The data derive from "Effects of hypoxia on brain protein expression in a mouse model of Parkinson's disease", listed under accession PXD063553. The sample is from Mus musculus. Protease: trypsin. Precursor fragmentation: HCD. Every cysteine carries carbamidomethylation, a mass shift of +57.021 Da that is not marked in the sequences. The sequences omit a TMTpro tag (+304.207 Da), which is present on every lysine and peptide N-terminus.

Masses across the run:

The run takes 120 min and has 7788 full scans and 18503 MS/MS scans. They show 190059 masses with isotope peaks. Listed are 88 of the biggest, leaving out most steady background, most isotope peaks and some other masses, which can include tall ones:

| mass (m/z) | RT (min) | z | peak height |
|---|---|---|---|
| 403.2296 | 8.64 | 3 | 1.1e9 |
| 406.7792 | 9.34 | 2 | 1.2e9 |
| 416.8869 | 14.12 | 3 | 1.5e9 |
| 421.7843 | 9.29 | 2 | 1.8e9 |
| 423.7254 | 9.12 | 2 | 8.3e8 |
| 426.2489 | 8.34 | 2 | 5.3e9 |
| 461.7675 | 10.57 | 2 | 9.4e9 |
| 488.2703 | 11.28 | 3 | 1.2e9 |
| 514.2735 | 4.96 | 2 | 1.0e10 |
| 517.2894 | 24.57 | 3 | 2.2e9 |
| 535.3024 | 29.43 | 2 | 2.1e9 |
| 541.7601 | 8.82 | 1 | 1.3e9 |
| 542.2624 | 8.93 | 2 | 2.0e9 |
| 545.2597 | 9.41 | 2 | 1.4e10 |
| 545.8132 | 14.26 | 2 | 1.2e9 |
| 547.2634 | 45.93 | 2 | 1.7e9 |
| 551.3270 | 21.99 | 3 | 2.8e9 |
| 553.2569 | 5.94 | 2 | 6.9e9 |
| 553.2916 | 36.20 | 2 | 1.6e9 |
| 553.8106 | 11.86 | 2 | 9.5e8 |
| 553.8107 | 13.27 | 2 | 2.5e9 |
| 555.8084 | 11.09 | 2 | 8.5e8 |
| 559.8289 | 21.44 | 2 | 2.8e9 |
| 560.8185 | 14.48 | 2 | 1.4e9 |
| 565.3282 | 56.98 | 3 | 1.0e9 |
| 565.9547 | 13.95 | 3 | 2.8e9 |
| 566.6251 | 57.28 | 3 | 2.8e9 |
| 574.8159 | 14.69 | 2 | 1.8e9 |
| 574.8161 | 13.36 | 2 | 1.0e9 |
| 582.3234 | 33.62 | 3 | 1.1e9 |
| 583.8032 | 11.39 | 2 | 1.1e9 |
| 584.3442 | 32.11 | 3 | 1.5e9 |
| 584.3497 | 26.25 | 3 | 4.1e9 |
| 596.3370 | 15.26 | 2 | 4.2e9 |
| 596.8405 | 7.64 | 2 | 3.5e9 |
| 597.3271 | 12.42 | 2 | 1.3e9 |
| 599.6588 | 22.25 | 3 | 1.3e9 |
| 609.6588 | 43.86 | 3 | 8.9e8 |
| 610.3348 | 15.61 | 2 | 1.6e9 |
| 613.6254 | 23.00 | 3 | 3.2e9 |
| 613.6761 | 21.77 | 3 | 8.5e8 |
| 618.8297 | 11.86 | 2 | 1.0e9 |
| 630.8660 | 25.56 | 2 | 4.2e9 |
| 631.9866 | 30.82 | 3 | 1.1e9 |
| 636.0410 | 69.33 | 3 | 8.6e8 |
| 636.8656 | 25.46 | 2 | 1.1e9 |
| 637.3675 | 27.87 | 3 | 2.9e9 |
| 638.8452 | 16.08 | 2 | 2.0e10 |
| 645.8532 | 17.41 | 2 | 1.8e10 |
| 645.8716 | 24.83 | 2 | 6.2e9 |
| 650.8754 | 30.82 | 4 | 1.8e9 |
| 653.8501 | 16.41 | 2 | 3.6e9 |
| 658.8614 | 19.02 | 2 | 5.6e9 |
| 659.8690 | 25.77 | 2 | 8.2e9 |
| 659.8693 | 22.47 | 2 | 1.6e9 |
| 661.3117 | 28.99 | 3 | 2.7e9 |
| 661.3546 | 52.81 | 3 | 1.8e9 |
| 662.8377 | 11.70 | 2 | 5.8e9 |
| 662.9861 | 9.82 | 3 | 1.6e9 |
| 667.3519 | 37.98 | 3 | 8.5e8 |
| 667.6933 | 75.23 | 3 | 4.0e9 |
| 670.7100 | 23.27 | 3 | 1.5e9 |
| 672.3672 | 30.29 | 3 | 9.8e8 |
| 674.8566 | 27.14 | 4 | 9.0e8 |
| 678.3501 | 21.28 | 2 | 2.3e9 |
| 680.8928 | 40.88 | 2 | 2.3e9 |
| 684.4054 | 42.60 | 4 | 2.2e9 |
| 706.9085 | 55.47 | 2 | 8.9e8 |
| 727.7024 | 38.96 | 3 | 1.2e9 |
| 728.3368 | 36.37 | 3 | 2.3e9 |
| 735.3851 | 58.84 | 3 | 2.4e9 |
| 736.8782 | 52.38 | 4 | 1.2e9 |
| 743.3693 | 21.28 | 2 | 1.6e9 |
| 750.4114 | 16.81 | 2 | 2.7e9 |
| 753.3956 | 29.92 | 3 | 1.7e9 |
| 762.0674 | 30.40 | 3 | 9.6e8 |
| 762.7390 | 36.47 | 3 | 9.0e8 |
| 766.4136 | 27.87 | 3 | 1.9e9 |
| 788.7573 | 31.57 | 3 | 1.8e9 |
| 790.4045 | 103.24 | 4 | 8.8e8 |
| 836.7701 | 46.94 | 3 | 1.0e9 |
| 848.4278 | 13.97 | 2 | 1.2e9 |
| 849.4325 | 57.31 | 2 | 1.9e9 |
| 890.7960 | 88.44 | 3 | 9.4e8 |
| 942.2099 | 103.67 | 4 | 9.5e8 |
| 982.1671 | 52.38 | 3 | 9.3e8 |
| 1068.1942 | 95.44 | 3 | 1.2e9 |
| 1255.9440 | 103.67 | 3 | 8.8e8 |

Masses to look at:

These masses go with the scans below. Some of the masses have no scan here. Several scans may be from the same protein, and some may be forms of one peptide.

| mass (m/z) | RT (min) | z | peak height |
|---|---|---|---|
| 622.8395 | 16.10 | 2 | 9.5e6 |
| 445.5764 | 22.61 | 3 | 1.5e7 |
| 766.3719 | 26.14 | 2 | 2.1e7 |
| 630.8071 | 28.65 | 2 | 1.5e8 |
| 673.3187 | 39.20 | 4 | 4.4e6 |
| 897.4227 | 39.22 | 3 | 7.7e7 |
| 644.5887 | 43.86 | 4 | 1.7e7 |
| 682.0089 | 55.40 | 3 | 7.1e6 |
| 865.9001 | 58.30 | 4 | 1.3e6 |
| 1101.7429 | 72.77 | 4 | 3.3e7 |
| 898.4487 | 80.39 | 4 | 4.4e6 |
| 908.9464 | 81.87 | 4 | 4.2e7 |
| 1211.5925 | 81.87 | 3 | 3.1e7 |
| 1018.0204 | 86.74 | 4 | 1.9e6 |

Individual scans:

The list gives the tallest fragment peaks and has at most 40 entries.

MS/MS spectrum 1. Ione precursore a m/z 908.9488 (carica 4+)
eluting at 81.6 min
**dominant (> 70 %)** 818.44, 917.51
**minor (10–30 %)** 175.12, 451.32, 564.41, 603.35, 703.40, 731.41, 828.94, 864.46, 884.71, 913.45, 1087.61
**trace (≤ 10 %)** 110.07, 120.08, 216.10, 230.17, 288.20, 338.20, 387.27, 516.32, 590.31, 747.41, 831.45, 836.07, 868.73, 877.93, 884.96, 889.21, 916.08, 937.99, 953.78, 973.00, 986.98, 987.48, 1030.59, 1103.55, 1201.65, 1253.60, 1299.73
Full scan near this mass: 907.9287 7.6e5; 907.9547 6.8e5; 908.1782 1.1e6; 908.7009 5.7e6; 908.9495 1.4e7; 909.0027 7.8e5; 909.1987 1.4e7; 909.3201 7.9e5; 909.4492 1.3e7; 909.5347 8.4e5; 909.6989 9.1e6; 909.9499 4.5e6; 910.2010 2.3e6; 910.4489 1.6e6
Proposed peptides:
1. SES[+79.9663]LQQNLLHGYAFSQDENGIVSQSEVIR (prob. 50%)
2. S[+79.9663]ESLQQNLLHGYAFSQDENGIVSQSEVIR (prob. 50%)
The site of the modification is ambiguous.
Protein: Phospholipid-transporting ATPase IA (Atp8a1, P70704)
Annotated peaks for the first candidate: 110.07 -> imm(H) | 120.08 -> imm(F) | 175.12 -> y1 | 216.10 -> int SQ | 288.20 -> y2 | 387.27 -> y3 | 516.32 -> y4 | 590.31 -> b3-H3PO4 | 603.35 -> y5 | 703.40 -> b4-H3PO4 | 731.41 -> y6 | 747.41 -> b11-H3PO4(2+) | 818.44 -> y7 | 828.94 -> b12-H3PO4(2+) | 831.45 -> b5-H3PO4 | 864.46 -> b13-H3PO4(2+) | 877.93 -> b12(2+) | 913.45 -> b13(2+) | 917.51 -> y8 | 937.99 -> b14-H3PO4(2+) | 986.98 -> b14(2+) | 987.48 -> b14(2+) isotope | 1030.59 -> y9 | 1087.61 -> y10 | 1201.65 -> y11 | 1299.73 -> b9-H3PO4

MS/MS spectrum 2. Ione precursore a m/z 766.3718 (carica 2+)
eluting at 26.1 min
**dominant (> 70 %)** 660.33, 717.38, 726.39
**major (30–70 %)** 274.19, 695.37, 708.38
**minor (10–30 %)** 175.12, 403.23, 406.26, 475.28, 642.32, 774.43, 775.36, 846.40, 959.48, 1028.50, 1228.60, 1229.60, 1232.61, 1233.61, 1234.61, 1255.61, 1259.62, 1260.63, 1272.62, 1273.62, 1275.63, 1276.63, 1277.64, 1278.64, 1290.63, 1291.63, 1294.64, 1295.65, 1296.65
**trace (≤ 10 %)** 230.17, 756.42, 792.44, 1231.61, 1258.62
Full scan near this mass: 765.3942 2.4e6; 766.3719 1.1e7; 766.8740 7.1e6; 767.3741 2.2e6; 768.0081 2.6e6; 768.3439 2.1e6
Proposed peptides:
1. TS[+79.9663]LADQEEVR (prob. 99%)
Protein: Phospholipid-transporting ATPase IA (Atp8a1, P70704)
Annotated peaks: 175.12 -> y1 | 274.19 -> y2 | 403.23 -> y3 | 406.26 -> b1 | 475.28 -> b2-H3PO4 | 642.32 -> y5-H2O | 660.33 -> y5 | 717.38 -> precursor-H3PO4(2+) | 774.43 -> b5-H3PO4 | 775.36 -> y6 | 846.40 -> y7 | 959.48 -> y8 | 1028.50 -> y9-H3PO4

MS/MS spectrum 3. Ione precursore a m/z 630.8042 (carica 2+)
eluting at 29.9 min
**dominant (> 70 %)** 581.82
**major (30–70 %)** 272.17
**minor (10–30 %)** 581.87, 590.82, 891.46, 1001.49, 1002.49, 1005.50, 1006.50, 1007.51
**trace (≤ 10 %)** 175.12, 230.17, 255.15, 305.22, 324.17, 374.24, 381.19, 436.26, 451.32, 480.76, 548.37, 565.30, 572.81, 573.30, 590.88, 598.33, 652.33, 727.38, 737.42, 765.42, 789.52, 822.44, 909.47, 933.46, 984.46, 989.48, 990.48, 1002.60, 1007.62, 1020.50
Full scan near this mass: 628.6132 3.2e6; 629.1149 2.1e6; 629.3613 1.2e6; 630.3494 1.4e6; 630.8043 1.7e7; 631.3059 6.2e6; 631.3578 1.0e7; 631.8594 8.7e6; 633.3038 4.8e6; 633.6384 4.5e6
Proposed peptides:
1. MESLGS[+79.9663]PR (prob. 99%)
Protein: TP53-binding protein 1 (Tp53bp1, P70399)
Annotated peaks: 175.12 -> y1 | 255.15 -> y2-NH3 | 272.17 -> y2 | 305.22 -> whole tag | 436.26 -> b1 | 565.30 -> b2 | 581.82 -> precursor-H3PO4(2+) | 598.33 -> y6-H3PO4 | 652.33 -> b3 | 727.38 -> y7-H3PO4 | 737.42 -> a4 | 765.42 -> b4 | 822.44 -> b5 | 891.46 -> b6-H3PO4

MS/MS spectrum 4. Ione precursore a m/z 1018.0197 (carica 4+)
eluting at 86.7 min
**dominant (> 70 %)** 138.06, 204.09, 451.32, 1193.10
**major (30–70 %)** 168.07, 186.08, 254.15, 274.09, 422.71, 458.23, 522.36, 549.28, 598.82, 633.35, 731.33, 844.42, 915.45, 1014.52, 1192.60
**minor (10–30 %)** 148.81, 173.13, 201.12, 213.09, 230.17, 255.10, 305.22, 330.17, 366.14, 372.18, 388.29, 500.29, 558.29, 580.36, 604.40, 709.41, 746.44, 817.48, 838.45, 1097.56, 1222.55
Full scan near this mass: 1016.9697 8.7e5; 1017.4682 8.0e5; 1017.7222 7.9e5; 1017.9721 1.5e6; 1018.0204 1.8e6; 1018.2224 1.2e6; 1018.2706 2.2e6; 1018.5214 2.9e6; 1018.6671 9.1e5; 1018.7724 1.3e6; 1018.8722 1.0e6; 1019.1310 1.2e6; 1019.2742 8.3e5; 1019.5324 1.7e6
Proposed peptides:
1. TS[+79.9663]SALAVTVEAASLPEEEKEEEELEEEK (prob. 45%)
2. TSS[+79.9663]ALAVTVEAASLPEEEKEEEELEEEK (prob. 40%)
The site of the modification is ambiguous.
Protein: TP53-binding protein 1 (Tp53bp1, P70399)
Annotated peaks for the first candidate: 305.22 -> whole tag | 330.17 -> int TVE | 372.18 -> int EEL | 451.32 -> y1 | 580.36 -> y2 | 633.35 -> b4-H3PO4 | 709.41 -> y3 | 731.33 -> b4 | 746.44 -> b5-H3PO4 | 817.48 -> b6-H3PO4 | 838.45 -> y4 | 844.42 -> b5 | 915.45 -> b6 | 1014.52 -> b7 | 1097.56 -> b8-H2O | 1192.60 -> y14(2+) | 1193.10 -> y14(2+) isotope

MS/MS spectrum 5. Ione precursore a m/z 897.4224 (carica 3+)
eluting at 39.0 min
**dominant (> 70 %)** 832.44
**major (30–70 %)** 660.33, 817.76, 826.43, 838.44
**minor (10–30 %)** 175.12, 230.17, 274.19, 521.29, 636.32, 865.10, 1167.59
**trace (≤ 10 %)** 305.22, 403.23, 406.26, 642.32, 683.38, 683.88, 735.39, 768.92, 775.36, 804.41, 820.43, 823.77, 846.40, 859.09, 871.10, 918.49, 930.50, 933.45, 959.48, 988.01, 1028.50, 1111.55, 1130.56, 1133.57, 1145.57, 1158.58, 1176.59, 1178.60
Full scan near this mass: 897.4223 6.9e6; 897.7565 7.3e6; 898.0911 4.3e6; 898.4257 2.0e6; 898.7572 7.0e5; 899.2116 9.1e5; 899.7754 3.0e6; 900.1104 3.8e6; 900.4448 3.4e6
Relative to scan 2, the neutral mass is about 1158.52 Da heavier. Recurring here: that scan's b1, y1, y2, y3, y5, y6, y7 and y8.
Proposed peptides:
1. TDDVS[+79.9663]EKTS[+79.9663]LADQEEVR (prob. 90%)
2. TDDVS[+79.9663]EKT[+79.9663]SLADQEEVR (prob. 10%)
The site of the modification is ambiguous.
Protein: Phospholipid-transporting ATPase IA (Atp8a1, P70704)
Annotated peaks for the first candidate: 175.12 -> y1 | 274.19 -> y2 | 305.22 -> whole tag | 403.23 -> y3 | 406.26 -> b1 | 521.29 -> b2 | 636.32 -> b3 | 642.32 -> y5-H2O | 660.33 -> y5 | 683.38 -> b7-H3PO4(2+) | 683.88 -> b7-H3PO4(2+) isotope | 735.39 -> b4 | 775.36 -> y6 | 804.41 -> b5-H3PO4 | 846.40 -> y7 | 933.45 -> b6-H3PO4 | 959.48 -> y8 | 1028.50 -> y9-H3PO4

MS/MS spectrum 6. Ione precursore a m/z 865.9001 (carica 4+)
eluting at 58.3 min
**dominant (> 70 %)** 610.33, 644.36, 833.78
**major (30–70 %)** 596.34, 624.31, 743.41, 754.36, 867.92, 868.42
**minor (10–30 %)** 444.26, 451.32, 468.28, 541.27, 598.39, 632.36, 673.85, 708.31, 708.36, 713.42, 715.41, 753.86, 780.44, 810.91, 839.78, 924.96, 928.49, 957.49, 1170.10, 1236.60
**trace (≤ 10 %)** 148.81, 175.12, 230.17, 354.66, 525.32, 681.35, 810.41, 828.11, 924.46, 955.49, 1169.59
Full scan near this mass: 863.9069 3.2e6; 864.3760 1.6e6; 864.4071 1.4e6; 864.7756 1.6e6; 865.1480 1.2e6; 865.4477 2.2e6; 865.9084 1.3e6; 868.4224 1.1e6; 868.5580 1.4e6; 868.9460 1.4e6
Proposed peptides:
1. GREDAVAEDVCIDLTCDSGSQAVPS[+79.9663]PATR (prob. 90%)
Protein: TP53-binding protein 1 (Tp53bp1, P70399)
Annotated peaks: 175.12 -> y1 | 354.66 -> y6(2+) | 444.26 -> y4 | 610.33 -> y6-H3PO4 | 624.31 -> b9(2+) | 673.85 -> b10(2+) | 708.31 -> y6 | 753.86 -> b11(2+) | 754.36 -> b11(2+) isotope | 780.44 -> y8-H3PO4 | 810.41 -> b12(2+) | 810.91 -> b12(2+) isotope | 867.92 -> b13(2+) | 868.42 -> b13(2+) isotope | 924.46 -> b14(2+) | 924.96 -> b14(2+) isotope

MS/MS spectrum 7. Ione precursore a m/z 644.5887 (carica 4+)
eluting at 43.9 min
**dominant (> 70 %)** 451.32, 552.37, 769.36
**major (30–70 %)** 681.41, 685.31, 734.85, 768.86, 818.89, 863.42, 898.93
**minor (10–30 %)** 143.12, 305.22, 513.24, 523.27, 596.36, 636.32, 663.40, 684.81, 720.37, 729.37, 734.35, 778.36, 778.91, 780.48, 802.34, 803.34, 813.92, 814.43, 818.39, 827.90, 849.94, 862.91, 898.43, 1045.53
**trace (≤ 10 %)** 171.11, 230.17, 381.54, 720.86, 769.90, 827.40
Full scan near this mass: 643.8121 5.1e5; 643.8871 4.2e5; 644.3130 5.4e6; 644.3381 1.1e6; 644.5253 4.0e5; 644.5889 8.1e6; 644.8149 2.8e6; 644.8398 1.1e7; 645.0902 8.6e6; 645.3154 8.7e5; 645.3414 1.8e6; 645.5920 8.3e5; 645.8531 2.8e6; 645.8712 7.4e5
Proposed peptides:
1. SEDRPSS[+79.9663]PQVSVAAVETK (prob. 75%)
2. SEDRPS[+79.9663]SPQVSVAAVETK (prob. 20%)
The site of the modification is ambiguous.
Protein: TP53-binding protein 1 (Tp53bp1, P70399)
Annotated peaks for the first candidate: 143.12 -> int VA-CO | 171.11 -> int VA | 305.22 -> whole tag | 451.32 -> y1 | 523.27 -> b7-H3PO4(2+) | 552.37 -> y2 | 636.32 -> b3 | 663.40 -> y3-H2O | 681.41 -> y3 | 684.81 -> b9(2+) | 734.35 -> b10(2+) | 734.85 -> b10(2+) isotope | 768.86 -> b11-H2O(2+) | 780.48 -> y4 | 813.92 -> b13-H3PO4(2+) | 818.39 -> b12-H2O(2+) | 827.40 -> b12(2+) | 827.90 -> b12(2+) isotope | 862.91 -> b13(2+) | 898.43 -> b14(2+) | 1045.53 -> b7-H3PO4

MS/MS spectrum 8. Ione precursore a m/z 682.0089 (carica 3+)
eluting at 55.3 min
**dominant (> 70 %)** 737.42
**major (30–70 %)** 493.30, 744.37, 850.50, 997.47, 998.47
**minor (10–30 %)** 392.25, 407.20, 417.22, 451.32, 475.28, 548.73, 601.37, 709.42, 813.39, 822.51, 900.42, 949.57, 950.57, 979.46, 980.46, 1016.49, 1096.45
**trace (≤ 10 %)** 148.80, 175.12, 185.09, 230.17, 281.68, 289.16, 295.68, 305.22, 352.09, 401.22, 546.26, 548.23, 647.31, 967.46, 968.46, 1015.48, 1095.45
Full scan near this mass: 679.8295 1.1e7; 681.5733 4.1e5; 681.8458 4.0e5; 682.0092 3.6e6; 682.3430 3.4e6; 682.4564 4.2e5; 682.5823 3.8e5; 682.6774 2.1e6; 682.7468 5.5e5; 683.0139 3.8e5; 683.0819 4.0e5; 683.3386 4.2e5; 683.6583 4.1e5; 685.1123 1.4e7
Proposed peptides:
1. STPFIVPSS[+79.9663]PTEQGGR (prob. 98%)
Protein: TP53-binding protein 1 (Tp53bp1, P70399)
Annotated peaks: 175.12 -> y1 | 185.09 -> int PS | 289.16 -> y3 | 305.22 -> whole tag | 352.09 -> int PSS[+79.9663] | 392.25 -> b1 | 407.20 -> y8-H3PO4(2+) | 417.22 -> y4 | 475.28 -> b2-H2O | 493.30 -> b2 | 546.26 -> y5 | 548.23 -> y10(2+) | 548.73 -> y10(2+) isotope | 647.31 -> y6 | 709.42 -> a4 | 737.42 -> b4 | 744.37 -> y7 | 813.39 -> y8-H3PO4 | 822.51 -> a5 | 850.50 -> b5 | 900.42 -> y9-H3PO4 | 949.57 -> b6 | 950.57 -> b6 isotope | 997.47 -> y10-H3PO4 | 998.47 -> y10-H3PO4 isotope | 1095.45 -> y10 | 1096.45 -> y10 isotope

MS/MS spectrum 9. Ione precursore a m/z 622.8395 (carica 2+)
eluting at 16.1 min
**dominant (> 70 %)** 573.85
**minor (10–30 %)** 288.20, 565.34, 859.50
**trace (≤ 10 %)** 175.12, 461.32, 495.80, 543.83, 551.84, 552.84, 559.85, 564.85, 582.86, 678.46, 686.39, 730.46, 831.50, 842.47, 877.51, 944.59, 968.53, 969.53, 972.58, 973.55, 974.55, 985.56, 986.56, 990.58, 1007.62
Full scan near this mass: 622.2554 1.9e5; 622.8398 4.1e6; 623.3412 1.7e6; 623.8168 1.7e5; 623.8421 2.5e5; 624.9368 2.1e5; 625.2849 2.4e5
Proposed peptides:
1. RTVS[+79.9663]EIR (prob. 50%)
2. RT[+79.9663]VSEIR (prob. 45%)
The site of the modification is ambiguous.
Protein: Phospholipid-transporting ATPase IA (Atp8a1, P70704)
Annotated peaks for the first candidate: 175.12 -> y1 | 288.20 -> y2 | 461.32 -> b1 | 573.85 -> precursor-H3PO4(2+) | 686.39 -> y6-H3PO4 | 730.46 -> b4-H3PO4 | 859.50 -> b5-H3PO4 | 972.58 -> b6-H3PO4

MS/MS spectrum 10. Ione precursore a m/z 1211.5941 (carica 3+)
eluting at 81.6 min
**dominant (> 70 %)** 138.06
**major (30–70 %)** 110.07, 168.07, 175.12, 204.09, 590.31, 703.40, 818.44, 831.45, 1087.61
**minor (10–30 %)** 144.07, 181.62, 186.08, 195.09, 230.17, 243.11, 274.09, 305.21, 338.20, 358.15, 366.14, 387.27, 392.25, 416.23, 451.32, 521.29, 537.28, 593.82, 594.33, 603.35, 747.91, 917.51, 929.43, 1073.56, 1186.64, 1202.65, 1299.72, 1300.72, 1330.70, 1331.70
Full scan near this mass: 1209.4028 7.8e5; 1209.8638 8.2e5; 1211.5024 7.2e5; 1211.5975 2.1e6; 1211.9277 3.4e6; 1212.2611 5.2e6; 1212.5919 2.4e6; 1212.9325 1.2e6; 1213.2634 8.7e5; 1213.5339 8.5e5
Proposed peptides:
1. SES[+79.9663]LQQNLLHGYAFSQDENGIVSQSEVIR (prob. 98%)
Protein: Phospholipid-transporting ATPase IA (Atp8a1, P70704)
Annotated peaks: 110.07 -> imm(H) | 175.12 -> y1 | 195.09 -> int HG | 243.11 -> int QN | 305.21 -> whole tag | 358.15 -> int HGY | 387.27 -> y3 | 392.25 -> b1 | 521.29 -> b2 | 590.31 -> b3-H3PO4 | 603.35 -> y5 | 703.40 -> b4-H3PO4 | 818.44 -> y7 | 831.45 -> b5-H3PO4 | 917.51 -> y8 | 929.43 -> b5 | 1073.56 -> b7-H3PO4 | 1087.61 -> y10 | 1186.64 -> b8-H3PO4 | 1299.72 -> b9-H3PO4 | 1300.72 -> b9-H3PO4 isotope | 1330.70 -> y12 | 1331.70 -> y12 isotope

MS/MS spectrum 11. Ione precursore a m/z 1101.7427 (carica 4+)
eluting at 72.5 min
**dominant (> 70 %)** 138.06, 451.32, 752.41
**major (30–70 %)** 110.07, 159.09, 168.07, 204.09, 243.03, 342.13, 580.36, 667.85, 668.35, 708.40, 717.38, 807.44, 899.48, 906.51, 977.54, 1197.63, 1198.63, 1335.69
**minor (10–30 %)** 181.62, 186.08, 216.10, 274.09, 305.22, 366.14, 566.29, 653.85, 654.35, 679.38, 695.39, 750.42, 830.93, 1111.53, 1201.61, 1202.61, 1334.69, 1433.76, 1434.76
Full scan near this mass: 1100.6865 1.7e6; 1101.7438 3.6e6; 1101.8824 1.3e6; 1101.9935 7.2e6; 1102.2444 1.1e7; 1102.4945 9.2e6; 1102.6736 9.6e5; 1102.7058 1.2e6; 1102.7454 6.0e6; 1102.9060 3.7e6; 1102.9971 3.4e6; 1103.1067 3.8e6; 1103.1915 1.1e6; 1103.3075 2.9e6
Proposed peptides:
1. CTIAGVAYGHVPEPEDYGCS[+79.9663]PDEWQSSQFGDEK (prob. 80%)
2. CTIAGVAYGHVPEPEDY[+79.9663]GCSPDEWQSSQFGDEK (prob. 5%)
The site of the modification is ambiguous.
Protein: Phospholipid-transporting ATPase IA (Atp8a1, P70704)
Annotated peaks for the first candidate: 110.07 -> imm(H) | 159.09 -> imm(W) | 216.10 -> int QS | 305.22 -> whole tag | 342.13 -> int PED | 451.32 -> y1 | 566.29 -> b2 | 580.36 -> y2 | 667.85 -> b10(2+) | 668.35 -> b10(2+) isotope | 679.38 -> b3 | 695.39 -> y3 | 717.38 -> b11(2+) | 750.42 -> b4 | 752.41 -> y4 | 807.44 -> b5 | 899.48 -> y5 | 906.51 -> b6 | 977.54 -> b7 | 1197.63 -> b9 | 1198.63 -> b9 isotope | 1201.61 -> y8 | 1202.61 -> y8 isotope | 1334.69 -> b10 | 1335.69 -> b10 isotope | 1433.76 -> b11 | 1434.76 -> b11 isotope

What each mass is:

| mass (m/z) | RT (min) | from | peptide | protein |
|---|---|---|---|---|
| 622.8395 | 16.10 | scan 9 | RTVS[+79.9663]EIR (site uncertain) | Atp8a1 |
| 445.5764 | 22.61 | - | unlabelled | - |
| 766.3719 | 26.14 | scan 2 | TS[+79.9663]LADQEEVR | Atp8a1 |
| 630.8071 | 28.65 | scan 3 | MESLGS[+79.9663]PR | Tp53bp1 |
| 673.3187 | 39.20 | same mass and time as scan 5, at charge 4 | TDDVS[+79.9663]EKTS[+79.9663]LADQEEVR (site uncertain) | Atp8a1 |
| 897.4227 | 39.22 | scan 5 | TDDVS[+79.9663]EKTS[+79.9663]LADQEEVR (site uncertain) | Atp8a1 |
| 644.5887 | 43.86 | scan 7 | SEDRPSS[+79.9663]PQVSVAAVETK (site uncertain) | Tp53bp1 |
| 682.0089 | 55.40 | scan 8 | STPFIVPSS[+79.9663]PTEQGGR | Tp53bp1 |
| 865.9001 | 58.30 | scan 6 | GREDAVAEDVCIDLTCDSGSQAVPS[+79.9663]PATR | Tp53bp1 |
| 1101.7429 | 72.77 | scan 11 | CTIAGVAYGHVPEPEDYGCS[+79.9663]PDEWQSSQFGDEK (site uncertain) | Atp8a1 |
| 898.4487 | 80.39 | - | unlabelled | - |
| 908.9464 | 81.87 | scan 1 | SES[+79.9663]LQQNLLHGYAFSQDENGIVSQSEVIR (site uncertain) | Atp8a1 |
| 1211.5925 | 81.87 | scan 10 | SES[+79.9663]LQQNLLHGYAFSQDENGIVSQSEVIR | Atp8a1 |
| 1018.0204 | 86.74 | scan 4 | TS[+79.9663]SALAVTVEAASLPEEEKEEEELEEEK (site uncertain) | Tp53bp1 |

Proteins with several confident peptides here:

- Scans 1, 2, 5, 9, 10 and 11: 5 peptides of Phospholipid-transporting ATPase IA (Atp8a1, P70704). These scans cover residues 6-12, 21-37, 424-456 and 1124-1152 of its 1164 residues.
- Scans 3, 4, 6, 7 and 8: 5 peptides of TP53-binding protein 1 (Tp53bp1, P70399). These scans cover residues 121-148, 262-279, 374-389, 528-535 and 598-626 of its 1969 residues.